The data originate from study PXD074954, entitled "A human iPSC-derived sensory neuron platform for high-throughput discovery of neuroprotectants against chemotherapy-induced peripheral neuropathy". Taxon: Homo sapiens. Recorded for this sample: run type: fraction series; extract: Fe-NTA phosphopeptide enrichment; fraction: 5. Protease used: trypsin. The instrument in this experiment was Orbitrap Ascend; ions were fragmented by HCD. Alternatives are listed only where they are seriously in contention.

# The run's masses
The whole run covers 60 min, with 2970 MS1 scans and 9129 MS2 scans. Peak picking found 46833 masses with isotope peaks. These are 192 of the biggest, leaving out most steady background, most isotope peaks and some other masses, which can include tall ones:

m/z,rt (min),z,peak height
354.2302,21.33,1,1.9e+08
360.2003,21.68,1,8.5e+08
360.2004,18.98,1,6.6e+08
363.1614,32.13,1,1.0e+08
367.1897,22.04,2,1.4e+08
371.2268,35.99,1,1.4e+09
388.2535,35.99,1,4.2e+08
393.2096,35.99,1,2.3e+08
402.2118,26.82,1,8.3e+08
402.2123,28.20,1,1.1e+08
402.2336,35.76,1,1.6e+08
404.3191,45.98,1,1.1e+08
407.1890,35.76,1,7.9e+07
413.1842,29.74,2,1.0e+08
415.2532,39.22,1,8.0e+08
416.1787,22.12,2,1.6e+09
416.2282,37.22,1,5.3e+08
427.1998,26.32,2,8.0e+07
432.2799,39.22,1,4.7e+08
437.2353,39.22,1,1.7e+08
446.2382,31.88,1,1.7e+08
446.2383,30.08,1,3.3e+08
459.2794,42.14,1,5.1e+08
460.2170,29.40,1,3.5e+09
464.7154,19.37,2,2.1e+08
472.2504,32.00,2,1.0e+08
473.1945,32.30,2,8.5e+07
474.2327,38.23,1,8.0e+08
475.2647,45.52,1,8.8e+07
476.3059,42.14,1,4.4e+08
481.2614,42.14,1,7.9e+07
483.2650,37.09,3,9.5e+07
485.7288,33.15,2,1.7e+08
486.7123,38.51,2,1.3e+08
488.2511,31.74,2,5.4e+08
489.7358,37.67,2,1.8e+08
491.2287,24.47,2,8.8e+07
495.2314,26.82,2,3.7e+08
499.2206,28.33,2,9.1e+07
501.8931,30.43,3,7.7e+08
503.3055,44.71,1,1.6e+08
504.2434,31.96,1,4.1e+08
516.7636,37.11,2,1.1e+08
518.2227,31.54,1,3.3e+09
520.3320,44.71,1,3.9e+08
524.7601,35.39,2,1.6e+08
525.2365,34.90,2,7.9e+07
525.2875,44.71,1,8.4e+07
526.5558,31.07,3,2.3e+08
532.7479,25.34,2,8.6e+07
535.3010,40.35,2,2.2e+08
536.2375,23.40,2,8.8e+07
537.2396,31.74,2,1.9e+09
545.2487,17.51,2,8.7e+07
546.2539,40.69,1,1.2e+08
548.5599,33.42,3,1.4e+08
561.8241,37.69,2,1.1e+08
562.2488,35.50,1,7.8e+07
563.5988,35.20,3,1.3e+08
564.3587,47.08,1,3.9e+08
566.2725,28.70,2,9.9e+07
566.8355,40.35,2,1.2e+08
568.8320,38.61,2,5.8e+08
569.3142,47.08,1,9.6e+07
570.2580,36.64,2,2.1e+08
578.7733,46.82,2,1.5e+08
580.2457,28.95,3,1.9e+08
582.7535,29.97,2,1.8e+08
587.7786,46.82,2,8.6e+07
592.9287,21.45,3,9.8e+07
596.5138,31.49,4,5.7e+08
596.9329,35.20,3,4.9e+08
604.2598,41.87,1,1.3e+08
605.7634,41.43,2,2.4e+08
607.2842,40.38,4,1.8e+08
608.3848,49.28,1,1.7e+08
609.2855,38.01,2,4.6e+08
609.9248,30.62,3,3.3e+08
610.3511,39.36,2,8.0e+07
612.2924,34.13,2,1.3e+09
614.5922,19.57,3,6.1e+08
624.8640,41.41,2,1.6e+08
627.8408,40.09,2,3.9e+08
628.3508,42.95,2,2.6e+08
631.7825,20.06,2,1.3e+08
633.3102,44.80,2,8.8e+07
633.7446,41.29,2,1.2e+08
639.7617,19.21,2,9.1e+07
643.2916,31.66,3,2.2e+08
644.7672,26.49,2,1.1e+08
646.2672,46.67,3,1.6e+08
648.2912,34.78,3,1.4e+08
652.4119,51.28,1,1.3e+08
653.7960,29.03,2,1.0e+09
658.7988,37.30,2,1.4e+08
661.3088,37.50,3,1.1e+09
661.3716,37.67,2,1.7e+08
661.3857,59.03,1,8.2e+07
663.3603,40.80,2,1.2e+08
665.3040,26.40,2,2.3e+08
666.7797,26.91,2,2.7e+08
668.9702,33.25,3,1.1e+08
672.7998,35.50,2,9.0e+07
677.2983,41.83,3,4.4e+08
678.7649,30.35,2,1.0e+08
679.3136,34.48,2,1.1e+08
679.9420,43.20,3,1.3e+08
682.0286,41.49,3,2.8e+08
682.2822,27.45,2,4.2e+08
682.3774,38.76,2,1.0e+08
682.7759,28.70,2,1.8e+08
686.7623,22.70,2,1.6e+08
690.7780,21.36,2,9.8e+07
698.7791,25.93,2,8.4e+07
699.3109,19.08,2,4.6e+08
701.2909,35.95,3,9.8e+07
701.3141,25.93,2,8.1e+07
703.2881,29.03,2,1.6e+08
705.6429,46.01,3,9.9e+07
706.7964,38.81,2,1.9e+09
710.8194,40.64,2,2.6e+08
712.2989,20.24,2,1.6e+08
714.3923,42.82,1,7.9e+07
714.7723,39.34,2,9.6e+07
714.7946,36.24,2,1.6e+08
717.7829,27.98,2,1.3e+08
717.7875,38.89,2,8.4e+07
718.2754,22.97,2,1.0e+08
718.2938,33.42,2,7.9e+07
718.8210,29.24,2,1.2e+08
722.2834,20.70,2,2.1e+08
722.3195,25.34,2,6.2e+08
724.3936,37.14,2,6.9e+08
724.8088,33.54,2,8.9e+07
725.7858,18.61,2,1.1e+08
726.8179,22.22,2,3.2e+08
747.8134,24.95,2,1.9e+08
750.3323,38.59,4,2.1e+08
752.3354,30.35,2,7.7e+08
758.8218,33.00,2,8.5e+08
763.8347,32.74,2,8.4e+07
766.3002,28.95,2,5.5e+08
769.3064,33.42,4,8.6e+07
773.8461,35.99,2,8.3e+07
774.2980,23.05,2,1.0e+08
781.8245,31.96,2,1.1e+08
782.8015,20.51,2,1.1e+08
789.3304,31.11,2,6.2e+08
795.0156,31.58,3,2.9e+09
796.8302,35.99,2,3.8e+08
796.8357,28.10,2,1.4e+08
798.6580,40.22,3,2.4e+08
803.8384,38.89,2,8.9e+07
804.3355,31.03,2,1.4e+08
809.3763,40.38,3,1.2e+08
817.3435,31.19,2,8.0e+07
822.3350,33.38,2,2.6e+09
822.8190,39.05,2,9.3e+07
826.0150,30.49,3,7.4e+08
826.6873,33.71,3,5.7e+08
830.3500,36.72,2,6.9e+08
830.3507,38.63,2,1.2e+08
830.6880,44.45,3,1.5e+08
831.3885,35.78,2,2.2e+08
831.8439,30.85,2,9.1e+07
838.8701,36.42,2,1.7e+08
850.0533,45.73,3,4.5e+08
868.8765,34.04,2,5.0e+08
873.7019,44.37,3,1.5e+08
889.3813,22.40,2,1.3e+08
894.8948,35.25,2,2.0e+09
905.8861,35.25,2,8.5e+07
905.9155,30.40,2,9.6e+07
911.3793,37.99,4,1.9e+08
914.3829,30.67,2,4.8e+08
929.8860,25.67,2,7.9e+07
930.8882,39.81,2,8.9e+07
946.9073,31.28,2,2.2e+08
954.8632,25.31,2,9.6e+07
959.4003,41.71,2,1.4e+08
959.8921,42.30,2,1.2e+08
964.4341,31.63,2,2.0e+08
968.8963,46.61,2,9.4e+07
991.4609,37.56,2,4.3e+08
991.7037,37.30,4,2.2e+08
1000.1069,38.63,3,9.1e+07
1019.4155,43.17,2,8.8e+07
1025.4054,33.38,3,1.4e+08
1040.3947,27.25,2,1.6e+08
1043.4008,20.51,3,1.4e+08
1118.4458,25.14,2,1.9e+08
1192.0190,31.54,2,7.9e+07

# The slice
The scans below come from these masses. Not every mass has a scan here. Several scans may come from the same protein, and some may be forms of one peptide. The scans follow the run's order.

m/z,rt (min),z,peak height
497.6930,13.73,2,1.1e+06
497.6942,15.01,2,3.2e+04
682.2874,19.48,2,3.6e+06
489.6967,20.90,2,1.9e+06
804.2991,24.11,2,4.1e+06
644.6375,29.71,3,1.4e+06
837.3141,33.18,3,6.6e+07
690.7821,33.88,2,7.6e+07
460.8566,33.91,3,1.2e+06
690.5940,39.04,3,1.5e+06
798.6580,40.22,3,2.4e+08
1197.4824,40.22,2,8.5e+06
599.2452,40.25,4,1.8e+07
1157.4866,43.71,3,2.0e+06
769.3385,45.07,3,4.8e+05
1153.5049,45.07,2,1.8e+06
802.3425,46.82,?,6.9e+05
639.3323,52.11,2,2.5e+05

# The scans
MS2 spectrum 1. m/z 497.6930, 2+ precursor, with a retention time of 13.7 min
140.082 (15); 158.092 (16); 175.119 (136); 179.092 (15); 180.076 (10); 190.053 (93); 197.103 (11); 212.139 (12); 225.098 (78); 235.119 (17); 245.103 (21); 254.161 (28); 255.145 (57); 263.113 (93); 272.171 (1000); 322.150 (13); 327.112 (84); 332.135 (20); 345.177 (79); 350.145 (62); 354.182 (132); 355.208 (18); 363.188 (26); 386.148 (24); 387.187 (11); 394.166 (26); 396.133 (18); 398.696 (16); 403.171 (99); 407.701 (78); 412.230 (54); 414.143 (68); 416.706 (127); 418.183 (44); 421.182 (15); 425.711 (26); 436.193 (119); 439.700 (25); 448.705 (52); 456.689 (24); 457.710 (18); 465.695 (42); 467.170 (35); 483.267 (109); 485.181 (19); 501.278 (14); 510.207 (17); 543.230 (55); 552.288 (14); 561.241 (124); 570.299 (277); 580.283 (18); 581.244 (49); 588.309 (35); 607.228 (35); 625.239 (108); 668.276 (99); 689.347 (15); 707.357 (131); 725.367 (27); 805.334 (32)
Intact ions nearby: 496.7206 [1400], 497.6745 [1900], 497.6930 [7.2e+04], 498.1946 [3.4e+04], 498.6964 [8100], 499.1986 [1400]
Assigned peaks: y1 (175.119), y2 (272.171), y4 (510.207), y5 (581.244), y6 (668.276), y7 (805.334), y7++ (403.171), b1 (190.053), b2 (327.112), b3 (414.143), b4 (485.181), y1-NH3 (158.092), y2-H2O (254.161), y2-NH3 (255.145), y3-H3PO4 (355.208), y4-H3PO4 (412.230), y5-H3PO4 (483.267), y6-H3PO4 (570.299), y7-H3PO4 (707.357), y7-H3PO4++ (354.182), y7-H2O++ (394.166), b2-CH4SO (263.113), b3-CH4SO (350.145), b3-H2O (396.133), b4-CH4SO (421.182), b4-H2O (467.170), b6-H3PO4 (625.239), a3 (386.148), precursor-H3PO4++ (448.705), precursor-CH4SO++ (465.695), int(HS-CO) (197.103), int(HS) (225.098)
Hits:
  [Acetyl]-M[Oxidation]HSAGT[Phospho]PR (high, 99%)

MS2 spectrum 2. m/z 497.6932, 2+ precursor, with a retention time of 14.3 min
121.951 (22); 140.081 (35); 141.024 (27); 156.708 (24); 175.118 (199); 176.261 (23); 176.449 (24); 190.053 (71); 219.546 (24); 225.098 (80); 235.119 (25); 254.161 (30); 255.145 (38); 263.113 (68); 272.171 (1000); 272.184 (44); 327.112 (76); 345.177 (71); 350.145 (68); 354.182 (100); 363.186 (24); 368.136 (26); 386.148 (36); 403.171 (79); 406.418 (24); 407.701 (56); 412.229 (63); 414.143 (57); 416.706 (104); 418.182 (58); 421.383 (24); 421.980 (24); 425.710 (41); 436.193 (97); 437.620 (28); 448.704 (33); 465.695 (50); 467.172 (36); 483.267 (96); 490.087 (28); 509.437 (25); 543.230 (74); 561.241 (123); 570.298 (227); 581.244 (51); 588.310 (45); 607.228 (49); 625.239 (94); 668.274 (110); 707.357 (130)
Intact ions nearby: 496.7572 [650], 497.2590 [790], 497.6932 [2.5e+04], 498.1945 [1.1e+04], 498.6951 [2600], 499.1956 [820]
The same precursor as scan 1. The peaks in common include scan 1's b1, b2, b3, y1, y2, y5, y6 and y7++.
Assigned peaks: y1 (175.118), y2 (272.171), y5 (581.244), y6 (668.274), y7++ (403.171), b1 (190.053), b2 (327.112), b3 (414.143), y2-H2O (254.161), y2-NH3 (255.145), y4-H3PO4 (412.229), y5-H3PO4 (483.267), y6-H3PO4 (570.298), y7-H3PO4 (707.357), y7-H3PO4++ (354.182), b2-CH4SO (263.113), b3-CH4SO (350.145), b4-H2O (467.172), b6-H3PO4 (625.239), a3 (386.148), precursor-H3PO4++ (448.704), precursor-CH4SO++ (465.695), int(HS) (225.098)
Hits:
  [Acetyl]-M[Oxidation]HSAGT[Phospho]PR (high, 99%)

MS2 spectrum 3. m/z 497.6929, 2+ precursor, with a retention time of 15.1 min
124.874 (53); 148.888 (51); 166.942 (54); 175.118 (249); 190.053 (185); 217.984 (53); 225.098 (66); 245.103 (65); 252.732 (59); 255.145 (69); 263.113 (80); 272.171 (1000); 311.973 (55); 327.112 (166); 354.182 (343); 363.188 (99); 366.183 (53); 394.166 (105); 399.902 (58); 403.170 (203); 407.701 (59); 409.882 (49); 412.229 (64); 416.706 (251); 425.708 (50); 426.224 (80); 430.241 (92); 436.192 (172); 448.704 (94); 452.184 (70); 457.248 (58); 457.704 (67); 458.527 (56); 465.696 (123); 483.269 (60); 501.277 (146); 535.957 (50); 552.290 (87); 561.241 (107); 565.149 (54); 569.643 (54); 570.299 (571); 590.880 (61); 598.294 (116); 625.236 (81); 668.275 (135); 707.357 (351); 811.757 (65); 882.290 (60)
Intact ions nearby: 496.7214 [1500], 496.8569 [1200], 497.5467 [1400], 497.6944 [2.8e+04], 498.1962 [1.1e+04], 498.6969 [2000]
Same precursor as scan 1. A modification may sit on another residue here, which would move the fragments between the two sites. Shared peaks include that scan's b1, b2, y1, y2, y6 and y7++.
Assigned peaks: y1 (175.118), y2 (272.171), y4 (430.241), y5 (501.277), y6 (668.275), y7++ (403.170), b1 (190.053), b2 (327.112), b4 (565.149), y2-NH3 (255.145), y4-H2O (412.229), y5-H2O (483.269), y6-H3PO4 (570.299), y7-H3PO4 (707.357), y7-H3PO4++ (354.182), y7-H2O++ (394.166), b2-CH4SO (263.113), b6-H3PO4 (625.236), precursor-H3PO4++ (448.704), precursor-CH4SO++ (465.696)
Hits:
  [Acetyl]-M[Oxidation]HS[Phospho]AGTPR (medium, 75%)
  [Acetyl]-M[Oxidation]HSAGT[Phospho]PR (very low, 20%)

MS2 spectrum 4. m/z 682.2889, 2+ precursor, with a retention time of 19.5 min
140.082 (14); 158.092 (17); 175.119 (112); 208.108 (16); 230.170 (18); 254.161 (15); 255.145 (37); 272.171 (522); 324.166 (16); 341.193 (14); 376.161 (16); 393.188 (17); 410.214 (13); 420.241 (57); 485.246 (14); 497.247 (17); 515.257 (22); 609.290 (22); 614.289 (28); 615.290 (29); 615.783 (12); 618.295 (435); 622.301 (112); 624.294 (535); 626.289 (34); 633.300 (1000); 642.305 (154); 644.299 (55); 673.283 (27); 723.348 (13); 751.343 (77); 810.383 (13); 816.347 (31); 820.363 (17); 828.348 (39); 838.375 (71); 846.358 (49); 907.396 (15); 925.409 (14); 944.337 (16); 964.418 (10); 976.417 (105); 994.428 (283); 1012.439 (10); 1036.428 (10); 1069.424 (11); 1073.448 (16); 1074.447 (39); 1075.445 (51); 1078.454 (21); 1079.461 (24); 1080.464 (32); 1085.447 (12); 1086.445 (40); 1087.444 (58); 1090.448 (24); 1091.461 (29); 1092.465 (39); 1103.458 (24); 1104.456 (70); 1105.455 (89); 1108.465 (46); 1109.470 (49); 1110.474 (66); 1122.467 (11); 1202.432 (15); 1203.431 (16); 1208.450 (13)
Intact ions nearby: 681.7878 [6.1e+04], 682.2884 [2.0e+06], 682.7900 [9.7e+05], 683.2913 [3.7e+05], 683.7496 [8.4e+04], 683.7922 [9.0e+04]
Assigned peaks: y1 (175.119), y2 (272.171), y8 (944.337), b1 (420.241), b3 (622.301), b4 (751.343), b5 (838.375), b6 (925.409), y1-NH3 (158.092), y2-H2O (254.161), y2-NH3 (255.145), y3-H3PO4 (341.193), y5-H3PO4 (515.257), y6-H3PO4 (644.299), y8-H3PO4 (846.358), b5-H2O (820.363), b6-H2O (907.396), b7-H3PO4 (994.428), a4 (723.348), a5 (810.383), precursor-H3PO4++ (633.300), precursor-H2O++ (673.283)
Hits:
  [TMTpro]-DSDESSS[Phospho]PR (high, 99%)

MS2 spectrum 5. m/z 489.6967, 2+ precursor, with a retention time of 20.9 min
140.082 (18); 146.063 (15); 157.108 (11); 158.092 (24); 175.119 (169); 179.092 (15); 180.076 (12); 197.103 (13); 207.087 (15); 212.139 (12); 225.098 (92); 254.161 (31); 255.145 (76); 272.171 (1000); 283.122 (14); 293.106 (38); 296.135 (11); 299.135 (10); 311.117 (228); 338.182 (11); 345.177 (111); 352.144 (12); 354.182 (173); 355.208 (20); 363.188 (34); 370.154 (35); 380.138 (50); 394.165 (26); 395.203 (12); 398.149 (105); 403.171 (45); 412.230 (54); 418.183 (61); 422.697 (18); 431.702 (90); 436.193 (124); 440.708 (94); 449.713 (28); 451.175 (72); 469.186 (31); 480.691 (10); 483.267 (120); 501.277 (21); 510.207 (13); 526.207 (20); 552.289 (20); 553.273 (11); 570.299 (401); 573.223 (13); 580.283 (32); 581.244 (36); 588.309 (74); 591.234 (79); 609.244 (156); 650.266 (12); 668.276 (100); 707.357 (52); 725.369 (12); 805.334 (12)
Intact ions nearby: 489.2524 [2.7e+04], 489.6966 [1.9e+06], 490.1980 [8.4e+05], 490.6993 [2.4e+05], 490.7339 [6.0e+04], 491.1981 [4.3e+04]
Relative to scan 1, the neutral mass is about 15.99 Da lighter. The peaks in common include scan 1's y1, y2, y4, y5, y6, y7 and y7++. Shifted by that mass: that scan's b2 to 311.117, b3 to 398.149, b4 to 469.186.
Assigned peaks: y1 (175.119), y2 (272.171), y4 (510.207), y5 (581.244), y6 (668.276), y7 (805.334), y7++ (403.171), b2 (311.117), b3 (398.149), b4 (469.186), b5 (526.207), y1-H2O (157.108), y1-NH3 (158.092), y2-H2O (254.161), y2-NH3 (255.145), y3-H3PO4 (355.208), y4-H3PO4 (412.230), y5-H3PO4 (483.267), y6-H3PO4 (570.299), y6-H2O (650.266), y7-H3PO4 (707.357), y7-H3PO4++ (354.182), y7-H2O++ (394.165), b2-H2O (293.106), b3-H2O (380.138), b4-H2O (451.175), b6-H3PO4 (609.244), a1 (146.063), a2 (283.122), a3 (370.154), precursor-H3PO4++ (440.708), precursor-H2O++ (480.691), int(HS-CO) (197.103), int(HS-H2O) (207.087), int(HS) (225.098), int(HSA) (296.135)
Hits:
  [Acetyl]-MHSAGT[Phospho]PR (high, 99%)

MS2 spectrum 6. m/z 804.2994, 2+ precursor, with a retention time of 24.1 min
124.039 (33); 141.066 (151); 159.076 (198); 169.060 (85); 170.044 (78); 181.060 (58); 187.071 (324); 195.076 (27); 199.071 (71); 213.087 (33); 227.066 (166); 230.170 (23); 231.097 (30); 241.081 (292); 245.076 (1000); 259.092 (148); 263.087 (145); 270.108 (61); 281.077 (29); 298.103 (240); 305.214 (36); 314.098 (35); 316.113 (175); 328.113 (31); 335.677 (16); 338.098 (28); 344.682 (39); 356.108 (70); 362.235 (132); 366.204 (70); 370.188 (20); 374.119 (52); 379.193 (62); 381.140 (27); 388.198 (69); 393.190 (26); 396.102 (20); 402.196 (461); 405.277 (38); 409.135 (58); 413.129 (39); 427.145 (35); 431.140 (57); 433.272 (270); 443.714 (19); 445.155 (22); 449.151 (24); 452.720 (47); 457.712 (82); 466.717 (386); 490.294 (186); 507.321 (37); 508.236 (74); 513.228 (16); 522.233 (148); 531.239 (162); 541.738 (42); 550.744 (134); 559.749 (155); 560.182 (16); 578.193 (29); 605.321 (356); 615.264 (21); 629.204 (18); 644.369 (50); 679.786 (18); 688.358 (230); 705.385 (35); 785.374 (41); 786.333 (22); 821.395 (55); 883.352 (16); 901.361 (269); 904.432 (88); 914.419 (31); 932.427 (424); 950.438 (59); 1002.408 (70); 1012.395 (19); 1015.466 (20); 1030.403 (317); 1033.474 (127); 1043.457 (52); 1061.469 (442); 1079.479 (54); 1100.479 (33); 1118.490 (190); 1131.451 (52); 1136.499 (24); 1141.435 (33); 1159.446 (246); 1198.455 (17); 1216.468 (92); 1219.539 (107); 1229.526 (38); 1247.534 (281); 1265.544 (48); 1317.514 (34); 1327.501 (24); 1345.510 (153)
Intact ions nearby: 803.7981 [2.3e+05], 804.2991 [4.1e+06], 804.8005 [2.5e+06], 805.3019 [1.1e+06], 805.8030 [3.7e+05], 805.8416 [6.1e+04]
Assigned peaks: y2 (263.087), y4 (449.151), y5 (578.193), b1 (362.235), b2 (433.272), b3 (490.294), b4 (605.321), b5 (786.333), b6 (901.361), b7 (1030.403), b8 (1159.446), b9 (1216.468), b10 (1345.510), y2-H2O (245.076), y3-H2O (374.119), y4-H2O (431.140), y5-H2O (560.182), b5-H3PO4 (688.358), b6-H2O (883.352), b7-H3PO4 (932.427), b7-H2O (1012.395), b8-H3PO4 (1061.469), b8-H2O (1141.435), b9-H3PO4 (1118.490), b9-H2O (1198.455), b10-H3PO4 (1247.534), b10-H2O (1327.501), a2 (405.277), a7 (1002.408), a8 (1131.451), a10 (1317.514), int(EG-CO) (159.076), int(EG-H2O) (169.060), int(EG) (187.071), int(EE-CO) (231.097), int(EE-H2O) (241.081), int(EE) (259.092), int(EEG-H2O) (298.103), int(EEG) (316.113), int(EEGE) (445.155), tag ion (305.214)
Hits:
  [TMTpro]-GAGDT[Phospho]DEEGEED (high, 99%)

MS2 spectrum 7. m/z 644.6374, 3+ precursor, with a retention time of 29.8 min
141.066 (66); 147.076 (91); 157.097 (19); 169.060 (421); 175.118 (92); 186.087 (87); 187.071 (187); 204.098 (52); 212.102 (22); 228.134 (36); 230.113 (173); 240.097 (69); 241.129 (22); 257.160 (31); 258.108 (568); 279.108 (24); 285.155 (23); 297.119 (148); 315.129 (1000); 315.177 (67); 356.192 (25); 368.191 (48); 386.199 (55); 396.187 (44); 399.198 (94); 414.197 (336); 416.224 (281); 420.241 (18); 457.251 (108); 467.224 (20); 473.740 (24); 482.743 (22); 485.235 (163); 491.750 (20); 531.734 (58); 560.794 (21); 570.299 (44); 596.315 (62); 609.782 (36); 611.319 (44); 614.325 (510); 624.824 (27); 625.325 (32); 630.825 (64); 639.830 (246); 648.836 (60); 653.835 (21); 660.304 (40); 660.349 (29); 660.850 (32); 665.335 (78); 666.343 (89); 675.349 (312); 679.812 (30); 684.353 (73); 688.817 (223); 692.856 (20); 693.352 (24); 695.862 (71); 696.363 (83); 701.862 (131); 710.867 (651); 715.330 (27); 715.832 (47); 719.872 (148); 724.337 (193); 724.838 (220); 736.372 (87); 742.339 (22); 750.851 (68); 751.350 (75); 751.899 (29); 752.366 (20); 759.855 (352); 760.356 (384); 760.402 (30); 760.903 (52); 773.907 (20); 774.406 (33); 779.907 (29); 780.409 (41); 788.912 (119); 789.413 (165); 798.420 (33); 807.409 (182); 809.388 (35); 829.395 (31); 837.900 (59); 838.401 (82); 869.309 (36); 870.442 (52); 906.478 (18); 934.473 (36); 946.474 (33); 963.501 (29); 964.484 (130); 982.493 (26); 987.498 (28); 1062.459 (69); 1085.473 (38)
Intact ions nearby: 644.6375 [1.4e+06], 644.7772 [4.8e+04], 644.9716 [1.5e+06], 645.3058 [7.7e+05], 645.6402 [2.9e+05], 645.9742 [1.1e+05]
Assigned peaks: y1 (175.118), y4 (416.224), y6 (614.325), y10 (1062.459), y10++ (531.734), y11++ (609.782), y12++ (660.304), y13++ (688.817), y14++ (724.337), y15++ (759.855), y16++ (809.388), y17++ (837.900), b2 (187.071), b3 (258.108), b4 (315.129), b5 (414.197), b6 (485.235), b10 (870.442), y4-NH3 (399.198), y6-H2O (596.315), y10-H3PO4 (964.484), y10-H3PO4++ (482.743), y11-H3PO4++ (560.794), y12-H3PO4++ (611.319), y13-H3PO4++ (639.830), y13-H2O++ (679.812), y14-H3PO4++ (675.349), y14-H2O++ (715.330), y15-H3PO4++ (710.867), y15-H2O++ (750.851), y16-H3PO4++ (760.402), y17-H3PO4++ (788.912), b2-H2O (169.060), b3-H2O (240.097), b4-H2O (297.119), b5-H2O (396.187), b6-H2O (467.224), a3 (230.113), int(GV) (157.097), int(GAG) (186.087), int(AGV) (228.134), int(GAGV) (285.155), int(GTR) (315.177), y14-H2O++ M+1 (715.832), y14++ M+1 (724.838), y15-H2O++ M+1 (751.350), y15++ M+1 (760.356), y16-H3PO4++ M+1 (760.903), y17-H3PO4++ M+1 (789.413), y17++ M+1 (838.401)
Hits:
  [Acetyl]-SGAGVAAGTRPPSS[Phospho]PTPGSR (fairly high, 90%)
  [Acetyl]-SGAGVAAGTRPPS[Phospho]SPTPGSR (very low, 10%)

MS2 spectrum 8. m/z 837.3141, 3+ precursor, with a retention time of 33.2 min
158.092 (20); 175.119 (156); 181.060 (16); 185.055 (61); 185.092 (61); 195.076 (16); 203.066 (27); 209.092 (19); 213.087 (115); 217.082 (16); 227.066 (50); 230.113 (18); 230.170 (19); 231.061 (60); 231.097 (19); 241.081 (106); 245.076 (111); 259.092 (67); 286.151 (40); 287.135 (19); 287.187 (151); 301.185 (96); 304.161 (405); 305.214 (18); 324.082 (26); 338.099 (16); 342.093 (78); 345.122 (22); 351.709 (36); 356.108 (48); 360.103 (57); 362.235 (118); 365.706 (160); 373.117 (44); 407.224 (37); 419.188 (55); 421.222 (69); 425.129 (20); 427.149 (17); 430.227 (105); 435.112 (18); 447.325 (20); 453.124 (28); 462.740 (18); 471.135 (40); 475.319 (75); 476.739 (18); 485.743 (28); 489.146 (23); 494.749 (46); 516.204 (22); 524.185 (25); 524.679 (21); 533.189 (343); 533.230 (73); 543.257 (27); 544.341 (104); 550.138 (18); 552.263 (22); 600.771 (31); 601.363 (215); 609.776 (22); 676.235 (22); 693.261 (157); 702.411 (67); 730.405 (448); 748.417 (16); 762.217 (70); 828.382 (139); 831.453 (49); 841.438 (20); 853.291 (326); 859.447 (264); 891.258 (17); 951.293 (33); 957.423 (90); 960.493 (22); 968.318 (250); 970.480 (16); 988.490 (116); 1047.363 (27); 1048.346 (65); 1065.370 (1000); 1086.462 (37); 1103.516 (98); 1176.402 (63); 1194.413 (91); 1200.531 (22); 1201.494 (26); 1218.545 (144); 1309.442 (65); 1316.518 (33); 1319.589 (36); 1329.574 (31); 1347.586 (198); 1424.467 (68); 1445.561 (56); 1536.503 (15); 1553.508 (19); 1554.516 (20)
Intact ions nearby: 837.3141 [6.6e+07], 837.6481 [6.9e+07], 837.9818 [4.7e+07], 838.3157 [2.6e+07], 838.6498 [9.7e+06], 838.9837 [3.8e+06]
Assigned peaks: y1 (175.119), y2 (304.161), y3 (419.188), y4 (533.230), y5 (693.261), y6 (853.291), y6++ (427.149), y7 (968.318), y8 (1065.370), y8++ (533.189), y9 (1194.413), y10 (1309.442), y11 (1424.467), y12 (1553.508), b1 (362.235), b2 (475.319), b5 (828.382), b6 (957.423), b7 (1086.462), b8 (1201.494), b9 (1316.518), b10 (1445.561), y1-NH3 (158.092), y2-H2O (286.151), y2-NH3 (287.135), y4-NH3 (516.204), y5-NH3 (676.235), y7-NH3 (951.293), y8-H2O (1047.363), y8-NH3 (1048.346), y8-H2O++ (524.185), y8-NH3++ (524.679), y9-H2O (1176.402), b3-H3PO4 (544.341), b4-H3PO4 (601.363), b5-H3PO4 (730.405), b6-H3PO4 (859.447), b7-H3PO4 (988.490), b8-H3PO4 (1103.516), b9-H3PO4 (1218.545), b10-H3PO4 (1347.586), a2 (447.325), int(PD-CO) (185.092), int(DD-CO) (203.066), int(PD) (213.087), int(ED-CO) (217.082), int(ED-H2O) (227.066), int(DD) (231.061), int(EE-CO) (231.097), int(EE-H2O) (241.081), int(ED) (245.076), int(EE) (259.092), int(EDD-H2O) (342.093), int(EDD) (360.103), int(PDC[Carbamidomethyl]) (373.117), int(C[Carbamidomethyl]C[Carbamidomethyl]N) (435.112), int(EEDD) (489.146), int(DC[Carbamidomethyl]C[Carbamidomethyl]N) (550.138), int(PDC[Carbamidomethyl]C[Carbamidomethyl]ND) (762.217), tag ion (305.214), y12 M+1 (1554.516)
Hits:
  [TMTpro]-GLS[Phospho]GEEEDDEPDC[Carbamidomethyl]C[Carbamidomethyl]NDER (high, 99%)

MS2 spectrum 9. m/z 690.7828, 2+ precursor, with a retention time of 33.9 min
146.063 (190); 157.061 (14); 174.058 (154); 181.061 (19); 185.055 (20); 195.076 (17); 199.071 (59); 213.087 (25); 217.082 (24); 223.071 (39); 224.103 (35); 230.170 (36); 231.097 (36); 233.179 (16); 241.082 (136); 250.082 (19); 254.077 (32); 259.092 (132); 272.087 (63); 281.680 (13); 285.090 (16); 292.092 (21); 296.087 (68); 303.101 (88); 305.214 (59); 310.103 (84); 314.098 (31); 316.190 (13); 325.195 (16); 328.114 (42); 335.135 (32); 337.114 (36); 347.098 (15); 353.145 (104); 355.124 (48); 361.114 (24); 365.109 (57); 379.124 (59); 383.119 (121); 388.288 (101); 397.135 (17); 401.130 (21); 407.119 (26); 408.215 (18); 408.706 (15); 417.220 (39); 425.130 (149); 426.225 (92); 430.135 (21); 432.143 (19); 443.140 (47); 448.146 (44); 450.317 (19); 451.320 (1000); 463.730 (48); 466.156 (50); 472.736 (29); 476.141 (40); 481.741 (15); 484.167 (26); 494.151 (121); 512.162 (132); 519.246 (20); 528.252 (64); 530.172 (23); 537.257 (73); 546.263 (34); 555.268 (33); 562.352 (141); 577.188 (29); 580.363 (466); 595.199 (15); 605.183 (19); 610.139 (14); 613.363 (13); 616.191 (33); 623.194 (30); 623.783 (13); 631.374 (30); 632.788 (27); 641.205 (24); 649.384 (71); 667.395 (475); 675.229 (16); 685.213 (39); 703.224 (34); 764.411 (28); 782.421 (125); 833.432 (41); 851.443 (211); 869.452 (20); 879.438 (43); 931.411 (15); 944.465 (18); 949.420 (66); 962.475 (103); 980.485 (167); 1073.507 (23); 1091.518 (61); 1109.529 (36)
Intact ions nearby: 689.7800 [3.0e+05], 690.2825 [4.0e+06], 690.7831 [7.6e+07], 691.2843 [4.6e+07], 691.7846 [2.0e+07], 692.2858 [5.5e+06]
Assigned peaks: y1 (451.320), y2 (580.363), y3 (667.395), y4 (782.421), y5 (949.420), b1 (174.058), b2 (303.101), b3 (432.143), y2-H2O (562.352), y3-H2O (649.384), y4-H2O (764.411), y5-H3PO4 (851.443), y5-H2O (931.411), y5-H3PO4++ (426.225), y6-H3PO4 (980.485), y7-H3PO4 (1109.529), y7-H3PO4++ (555.268), b2-H2O (285.090), b5-H3PO4 (616.191), b6-H3PO4 (703.224), a1 (146.063), int(SE-H2O) (199.071), int(SE) (217.082), int(EE-CO) (231.097), int(EE-H2O) (241.082), int(EE) (259.092), tag ion (305.214)
Hits:
  [Acetyl]-MEES[Phospho]DSEK[TMTpro] (high, 98%)

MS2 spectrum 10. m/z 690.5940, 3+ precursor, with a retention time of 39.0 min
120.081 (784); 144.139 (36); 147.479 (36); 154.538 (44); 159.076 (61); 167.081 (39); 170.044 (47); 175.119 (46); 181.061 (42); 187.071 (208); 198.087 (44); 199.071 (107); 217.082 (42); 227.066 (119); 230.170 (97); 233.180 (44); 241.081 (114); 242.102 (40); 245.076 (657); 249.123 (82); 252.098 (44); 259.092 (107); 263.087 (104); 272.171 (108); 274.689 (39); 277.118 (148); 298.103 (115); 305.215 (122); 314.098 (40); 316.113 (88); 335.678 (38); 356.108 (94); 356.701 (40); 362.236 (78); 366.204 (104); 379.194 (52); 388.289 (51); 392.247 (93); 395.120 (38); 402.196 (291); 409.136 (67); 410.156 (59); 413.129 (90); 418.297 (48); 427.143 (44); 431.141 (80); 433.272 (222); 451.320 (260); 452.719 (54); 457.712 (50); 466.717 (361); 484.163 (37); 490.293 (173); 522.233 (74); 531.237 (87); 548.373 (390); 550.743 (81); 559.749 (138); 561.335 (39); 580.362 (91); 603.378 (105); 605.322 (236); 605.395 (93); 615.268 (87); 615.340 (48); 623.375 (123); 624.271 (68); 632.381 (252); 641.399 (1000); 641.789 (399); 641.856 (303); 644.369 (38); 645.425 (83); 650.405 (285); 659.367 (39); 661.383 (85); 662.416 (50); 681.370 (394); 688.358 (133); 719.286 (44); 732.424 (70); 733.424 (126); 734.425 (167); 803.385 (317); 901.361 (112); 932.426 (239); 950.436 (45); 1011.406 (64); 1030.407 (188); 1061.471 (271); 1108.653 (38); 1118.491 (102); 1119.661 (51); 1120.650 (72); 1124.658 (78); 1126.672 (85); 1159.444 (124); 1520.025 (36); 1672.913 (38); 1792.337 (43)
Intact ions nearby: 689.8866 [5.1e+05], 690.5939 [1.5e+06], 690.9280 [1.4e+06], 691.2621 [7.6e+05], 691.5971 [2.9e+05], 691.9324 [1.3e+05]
Relative to scan 6, this peptide measures about 462.18 Da heavier. Shared peaks include that scan's b1, b2, b3, b4, b6, b7, b8 and y2.
Assigned peaks: y2 (263.087), y3 (410.156), b1 (362.236), b2 (433.272), b3 (490.293), b4 (605.322), b6 (901.361), b7 (1030.407), b8 (1159.444), y2-H2O (245.076), b5-H3PO4 (688.358), b6-H3PO4 (803.385), b7-H3PO4 (932.426), b8-H3PO4 (1061.471), b9-H3PO4 (1118.491), int(EEG-H2O) (298.103), int(EEG) (316.113), int(DEEG) (431.141), immonium F (120.081), tag ion (305.215)
Hits:
  [TMTpro]-GAGDT[Phospho]DEEGEEDAFED (high, 99%)

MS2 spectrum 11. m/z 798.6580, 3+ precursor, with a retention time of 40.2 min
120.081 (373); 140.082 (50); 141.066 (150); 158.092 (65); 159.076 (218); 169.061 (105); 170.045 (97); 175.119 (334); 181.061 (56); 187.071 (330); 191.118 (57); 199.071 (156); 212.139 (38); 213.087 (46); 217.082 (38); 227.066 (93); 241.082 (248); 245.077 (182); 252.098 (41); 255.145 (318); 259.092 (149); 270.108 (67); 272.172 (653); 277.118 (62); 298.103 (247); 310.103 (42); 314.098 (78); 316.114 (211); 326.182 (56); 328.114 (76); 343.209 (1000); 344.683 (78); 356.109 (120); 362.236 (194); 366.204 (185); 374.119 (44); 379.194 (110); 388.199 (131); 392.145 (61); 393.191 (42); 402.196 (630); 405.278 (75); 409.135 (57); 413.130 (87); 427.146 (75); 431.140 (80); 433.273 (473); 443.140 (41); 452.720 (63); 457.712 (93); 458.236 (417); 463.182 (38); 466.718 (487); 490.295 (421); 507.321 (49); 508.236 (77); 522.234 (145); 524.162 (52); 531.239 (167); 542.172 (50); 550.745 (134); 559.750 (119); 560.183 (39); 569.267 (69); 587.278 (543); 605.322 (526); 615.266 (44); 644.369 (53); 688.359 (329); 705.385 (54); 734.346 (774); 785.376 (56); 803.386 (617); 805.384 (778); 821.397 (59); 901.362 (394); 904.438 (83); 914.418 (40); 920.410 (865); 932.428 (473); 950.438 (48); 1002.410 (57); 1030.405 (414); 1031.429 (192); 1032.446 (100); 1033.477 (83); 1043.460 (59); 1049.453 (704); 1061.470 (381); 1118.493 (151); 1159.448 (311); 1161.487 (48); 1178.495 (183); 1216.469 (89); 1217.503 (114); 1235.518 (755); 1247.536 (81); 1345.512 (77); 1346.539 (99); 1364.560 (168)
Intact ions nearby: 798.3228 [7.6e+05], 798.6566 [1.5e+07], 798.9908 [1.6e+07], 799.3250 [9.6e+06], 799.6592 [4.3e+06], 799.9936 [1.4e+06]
Compared with scan 10, the neutral mass is about 324.19 Da heavier. Recurring here: that scan's b1, b2, b3, b4, b6, b7 and b8. Moved by the same mass: that scan's y2 to 587.278 (y5 here), y3 to 734.346 (y6 here).
Assigned peaks: y1 (175.119), y2 (272.172), y3 (343.209), y4 (458.236), y5 (587.278), y6 (734.346), y7 (805.384), y8 (920.410), y9 (1049.453), y10 (1178.495), y11 (1235.518), y12 (1364.560), b1 (362.236), b2 (433.273), b3 (490.295), b4 (605.322), b6 (901.362), b7 (1030.405), b8 (1159.448), b9 (1216.469), b10 (1345.512), y1-NH3 (158.092), y2-NH3 (255.145), y3-NH3 (326.182), y5-H2O (569.267), y11-H2O (1217.503), y12-H2O (1346.539), b5-H3PO4 (688.359), b6-H3PO4 (803.386), b7-H3PO4 (932.428), b8-H3PO4 (1061.470), b9-H3PO4 (1118.493), b10-H3PO4 (1247.536), a2 (405.278), a7 (1002.410), int(EG-CO) (159.076), int(EG-H2O) (169.061), int(EG) (187.071), int(DE-CO) (217.082), int(DE-H2O) (227.066), int(EE-H2O) (241.082), int(DE) (245.077), int(EE) (259.092), int(FE) (277.118), int(EEG-H2O) (298.103), int(EEG) (316.114), int(DEE-H2O) (356.109), int(DEE) (374.119), int(FED) (392.145), int(DEEG) (431.140), int(EDAF) (463.182), immonium F (120.081)
Hits:
  [TMTpro]-GAGDT[Phospho]DEEGEEDAFEDAPR (high, 99%)

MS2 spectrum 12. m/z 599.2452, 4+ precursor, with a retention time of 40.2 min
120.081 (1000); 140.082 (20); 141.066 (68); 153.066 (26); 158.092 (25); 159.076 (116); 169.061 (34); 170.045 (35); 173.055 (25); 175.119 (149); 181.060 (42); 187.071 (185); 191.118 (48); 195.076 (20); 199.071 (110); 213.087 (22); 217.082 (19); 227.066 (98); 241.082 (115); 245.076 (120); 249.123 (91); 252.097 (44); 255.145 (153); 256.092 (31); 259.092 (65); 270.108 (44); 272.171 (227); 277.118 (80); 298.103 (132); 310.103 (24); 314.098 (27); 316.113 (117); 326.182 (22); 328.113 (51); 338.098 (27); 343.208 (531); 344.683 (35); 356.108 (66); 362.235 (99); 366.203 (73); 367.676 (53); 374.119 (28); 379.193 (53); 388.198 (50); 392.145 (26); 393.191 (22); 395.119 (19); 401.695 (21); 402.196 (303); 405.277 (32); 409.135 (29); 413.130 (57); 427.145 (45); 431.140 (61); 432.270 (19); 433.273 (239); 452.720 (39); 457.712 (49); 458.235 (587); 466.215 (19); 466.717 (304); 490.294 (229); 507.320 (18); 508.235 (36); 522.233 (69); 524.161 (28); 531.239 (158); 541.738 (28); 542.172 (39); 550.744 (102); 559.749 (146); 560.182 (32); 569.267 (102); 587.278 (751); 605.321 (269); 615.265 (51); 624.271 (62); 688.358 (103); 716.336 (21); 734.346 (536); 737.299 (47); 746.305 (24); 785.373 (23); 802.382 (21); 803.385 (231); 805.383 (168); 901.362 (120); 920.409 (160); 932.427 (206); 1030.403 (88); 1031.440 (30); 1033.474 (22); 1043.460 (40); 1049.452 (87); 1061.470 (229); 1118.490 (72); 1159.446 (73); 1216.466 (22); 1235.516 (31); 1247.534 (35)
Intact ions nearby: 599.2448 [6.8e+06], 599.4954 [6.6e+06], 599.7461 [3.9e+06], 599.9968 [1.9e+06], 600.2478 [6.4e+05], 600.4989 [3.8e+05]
The same neutral mass as scan 11, in a different charge state and at about the same time. The peaks in common include that scan's y3, y4, y5, y6, y7, y8, y9 and y11.
Assigned peaks: y1 (175.119), y2 (272.171), y3 (343.208), y4 (458.235), y5 (587.278), y6 (734.346), y6++ (367.676), y7 (805.383), y8 (920.409), y9 (1049.452), y11 (1235.516), b1 (362.235), b2 (433.273), b3 (490.294), b4 (605.321), b6 (901.362), b7 (1030.403), b8 (1159.446), b9 (1216.466), y1-NH3 (158.092), y2-NH3 (255.145), y3-NH3 (326.182), y5-H2O (569.267), y6-H2O (716.336), y9-H2O (1031.440), b5-H3PO4 (688.358), b6-H3PO4 (803.385), b7-H3PO4 (932.427), b8-H3PO4 (1061.470), b9-H3PO4 (1118.490), b10-H3PO4 (1247.534), a2 (405.277), int(EG-CO) (159.076), int(EG-H2O) (169.061), int(GD) (173.055), int(EG) (187.071), int(DE-CO) (217.082), int(DE-H2O) (227.066), int(EE-H2O) (241.082), int(DE) (245.076), int(FE-CO) (249.123), int(EE) (259.092), int(FE) (277.118), int(EEG-H2O) (298.103), int(EEG) (316.113), int(DEE-H2O) (356.108), int(DEE) (374.119), int(FED) (392.145), int(DEEG) (431.140), immonium F (120.081)
Hits:
  [TMTpro]-GAGDT[Phospho]DEEGEEDAFEDAPR (high, 99%)

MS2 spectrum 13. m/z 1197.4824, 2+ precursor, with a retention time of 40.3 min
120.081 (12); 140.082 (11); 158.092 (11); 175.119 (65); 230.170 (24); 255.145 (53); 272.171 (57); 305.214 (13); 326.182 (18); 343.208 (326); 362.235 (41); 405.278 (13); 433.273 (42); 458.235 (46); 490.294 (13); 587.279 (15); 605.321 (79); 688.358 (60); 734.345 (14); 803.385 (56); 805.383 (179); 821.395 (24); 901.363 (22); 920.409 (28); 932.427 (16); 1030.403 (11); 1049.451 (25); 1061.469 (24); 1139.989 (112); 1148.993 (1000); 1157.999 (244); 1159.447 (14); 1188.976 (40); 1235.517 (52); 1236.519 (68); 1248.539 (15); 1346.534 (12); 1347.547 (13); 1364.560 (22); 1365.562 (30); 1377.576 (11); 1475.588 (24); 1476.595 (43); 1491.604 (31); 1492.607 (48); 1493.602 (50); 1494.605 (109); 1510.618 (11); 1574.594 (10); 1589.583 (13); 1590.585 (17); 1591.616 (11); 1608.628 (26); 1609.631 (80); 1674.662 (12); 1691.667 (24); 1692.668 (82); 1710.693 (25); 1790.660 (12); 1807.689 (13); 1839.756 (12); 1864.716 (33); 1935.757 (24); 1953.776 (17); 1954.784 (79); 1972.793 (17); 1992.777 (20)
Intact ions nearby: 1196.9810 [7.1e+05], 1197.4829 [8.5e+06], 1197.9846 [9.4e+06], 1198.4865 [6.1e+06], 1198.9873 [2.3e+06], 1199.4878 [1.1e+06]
Same neutral mass as scan 12, at another charge and at about the same time. Recurring here: that scan's y3, y4, y5, y6, y7, y8, y9 and y11.
Assigned peaks: y1 (175.119), y2 (272.171), y3 (343.208), y4 (458.235), y5 (587.279), y6 (734.345), y7 (805.383), y8 (920.409), y9 (1049.451), y11 (1235.517), y12 (1364.560), y13 (1493.602), y14 (1608.628), b1 (362.235), b2 (433.273), b3 (490.294), b4 (605.321), b6 (901.363), b7 (1030.403), b8 (1159.447), b12 (1589.583), b14 (1807.689), y1-NH3 (158.092), y2-NH3 (255.145), y3-NH3 (326.182), y13-H2O (1475.588), y15-H3PO4 (1691.667), b5-H3PO4 (688.358), b6-H3PO4 (803.385), b7-H3PO4 (932.427), b8-H3PO4 (1061.469), b12-H3PO4 (1491.604), b16-H3PO4 (1953.776), a2 (405.278), precursor-NH3++ (1188.976), immonium F (120.081), tag ion (305.214), y11 M+1 (1236.519), y12 M+1 (1365.562), y13-H2O M+1 (1476.595), b12-H3PO4 M+1 (1492.607), b12 M+1 (1590.585)
Hits:
  [TMTpro]-GAGDT[Phospho]DEEGEEDAFEDAPR (high, 99%)

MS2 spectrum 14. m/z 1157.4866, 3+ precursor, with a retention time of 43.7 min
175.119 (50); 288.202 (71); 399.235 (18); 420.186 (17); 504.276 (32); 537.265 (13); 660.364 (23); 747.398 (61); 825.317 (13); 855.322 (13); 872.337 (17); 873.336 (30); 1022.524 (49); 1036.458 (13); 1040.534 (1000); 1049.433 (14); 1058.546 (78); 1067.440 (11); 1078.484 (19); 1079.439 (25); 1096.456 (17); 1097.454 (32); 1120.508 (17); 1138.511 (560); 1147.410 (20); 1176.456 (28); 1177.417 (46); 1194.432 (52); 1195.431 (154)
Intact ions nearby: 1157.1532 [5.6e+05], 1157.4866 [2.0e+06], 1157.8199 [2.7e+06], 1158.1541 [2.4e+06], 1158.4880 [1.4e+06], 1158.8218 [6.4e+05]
Assigned peaks: nothing assigned
Hits: no confident match

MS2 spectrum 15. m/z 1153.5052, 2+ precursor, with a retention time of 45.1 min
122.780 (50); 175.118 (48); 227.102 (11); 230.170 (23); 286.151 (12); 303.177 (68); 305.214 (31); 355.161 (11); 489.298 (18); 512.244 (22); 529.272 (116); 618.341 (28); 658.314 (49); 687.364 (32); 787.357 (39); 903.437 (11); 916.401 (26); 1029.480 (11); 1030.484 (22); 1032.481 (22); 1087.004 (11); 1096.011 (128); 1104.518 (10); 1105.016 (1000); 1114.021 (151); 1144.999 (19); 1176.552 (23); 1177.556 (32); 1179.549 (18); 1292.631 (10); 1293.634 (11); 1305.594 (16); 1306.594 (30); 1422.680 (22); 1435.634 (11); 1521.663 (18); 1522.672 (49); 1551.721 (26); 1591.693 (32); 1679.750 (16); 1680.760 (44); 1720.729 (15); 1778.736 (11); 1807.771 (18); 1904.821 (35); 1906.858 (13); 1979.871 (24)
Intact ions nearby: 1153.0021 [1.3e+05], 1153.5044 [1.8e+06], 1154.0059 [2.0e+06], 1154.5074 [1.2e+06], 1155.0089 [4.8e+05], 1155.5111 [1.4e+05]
Assigned peaks: y1 (175.118), y2 (303.177), y4 (529.272), y5 (658.314), y6 (787.357), y7 (916.401), y8 (1029.480), y9 (1176.552), y10 (1305.594), y12 (1521.663), b2 (489.298), b3 (618.341), y2-NH3 (286.151), y4-NH3 (512.244), b4-H3PO4 (687.364), b6-H3PO4 (903.437), b7-H3PO4 (1032.481), b8-H3PO4 (1179.549), b9-H3PO4 (1292.631), b12-H3PO4 (1679.750), precursor-H3PO4++ (1104.518), precursor-NH3++ (1144.999), int(PEQ) (355.161), tag ion (305.214), y9 M+1 (1177.556), b9-H3PO4 M+1 (1293.634)
Hits:
  [TMTpro]-PSES[Phospho]SEEFLEEEPEQR (high, 98%)

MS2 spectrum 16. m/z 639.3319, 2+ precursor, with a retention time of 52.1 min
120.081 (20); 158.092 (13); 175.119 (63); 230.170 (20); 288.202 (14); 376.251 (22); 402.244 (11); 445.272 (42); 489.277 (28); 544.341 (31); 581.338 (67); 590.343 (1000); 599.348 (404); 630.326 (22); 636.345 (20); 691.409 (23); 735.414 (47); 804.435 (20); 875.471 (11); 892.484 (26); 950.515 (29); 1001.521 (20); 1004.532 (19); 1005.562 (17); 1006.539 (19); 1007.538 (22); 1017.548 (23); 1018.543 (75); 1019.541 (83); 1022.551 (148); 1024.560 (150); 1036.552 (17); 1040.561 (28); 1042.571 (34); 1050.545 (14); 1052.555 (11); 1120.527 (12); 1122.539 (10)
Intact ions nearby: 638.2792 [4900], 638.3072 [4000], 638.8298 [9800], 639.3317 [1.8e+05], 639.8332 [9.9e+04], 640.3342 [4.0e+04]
Assigned peaks: y1 (175.119), y2 (288.202), y3 (402.244), y4 (489.277), y5 (636.345), y6 (735.414), b1 (376.251), y1-NH3 (158.092), y7-H3PO4 (804.435), b2-H3PO4 (445.272), b3-H3PO4 (544.341), b4-H3PO4 (691.409), b6-H3PO4 (892.484), b7-H3PO4 (1005.562), precursor-H3PO4++ (590.343), precursor-H2O++ (630.326), immonium F (120.081)
Hits:
  [TMTpro]-AS[Phospho]VFSNLR (high, 99%)

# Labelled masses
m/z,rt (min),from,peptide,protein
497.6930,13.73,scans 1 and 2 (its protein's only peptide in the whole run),[Acetyl]-M[Oxidation]HSAGT[Phospho]PR,CCDC9B (rests on one peptide)
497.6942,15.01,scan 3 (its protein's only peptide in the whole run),[Acetyl]-M[Oxidation]HS[Phospho]AGTPR (site uncertain),CCDC9B (rests on one peptide)
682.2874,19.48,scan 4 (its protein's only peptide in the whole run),[TMTpro]-DSDESSS[Phospho]PR,PDE8B (rests on one peptide)
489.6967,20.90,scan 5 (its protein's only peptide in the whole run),[Acetyl]-MHSAGT[Phospho]PR,CCDC9B (rests on one peptide)
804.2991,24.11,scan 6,[TMTpro]-GAGDT[Phospho]DEEGEED,FMN2
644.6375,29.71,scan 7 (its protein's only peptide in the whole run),[Acetyl]-SGAGVAAGTRPPSS[Phospho]PTPGSR (site uncertain),CCDC74A (or a close relative) (rests on one peptide)
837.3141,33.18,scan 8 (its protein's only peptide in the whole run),[TMTpro]-GLS[Phospho]GEEEDDEPDC[Carbamidomethyl]C[Carbamidomethyl]NDER,DHX57 (rests on one peptide)
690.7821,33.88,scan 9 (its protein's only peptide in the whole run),[Acetyl]-MEES[Phospho]DSEK[TMTpro],RRAGB (rests on one peptide)
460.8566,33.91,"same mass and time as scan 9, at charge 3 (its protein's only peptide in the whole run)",[Acetyl]-MEES[Phospho]DSEK[TMTpro],RRAGB (rests on one peptide)
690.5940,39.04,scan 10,[TMTpro]-GAGDT[Phospho]DEEGEEDAFED,FMN2
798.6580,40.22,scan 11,[TMTpro]-GAGDT[Phospho]DEEGEEDAFEDAPR,FMN2
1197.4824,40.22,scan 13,[TMTpro]-GAGDT[Phospho]DEEGEEDAFEDAPR,FMN2
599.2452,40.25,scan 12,[TMTpro]-GAGDT[Phospho]DEEGEEDAFEDAPR,FMN2
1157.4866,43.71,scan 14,unknown,-
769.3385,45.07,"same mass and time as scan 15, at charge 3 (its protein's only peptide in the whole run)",[TMTpro]-PSES[Phospho]SEEFLEEEPEQR,FAM169A (rests on one peptide)
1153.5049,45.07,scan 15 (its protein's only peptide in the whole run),[TMTpro]-PSES[Phospho]SEEFLEEEPEQR,FAM169A (rests on one peptide)
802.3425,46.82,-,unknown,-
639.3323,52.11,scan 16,[TMTpro]-AS[Phospho]VFSNLR,FMN2

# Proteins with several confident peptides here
- Scans 6, 10, 11, 12, 13 and 16: 4 peptides of Formin-2 (FMN2, Q9NZ56). These scans cover residues 72-79 and 341-359 of its 1722 residues.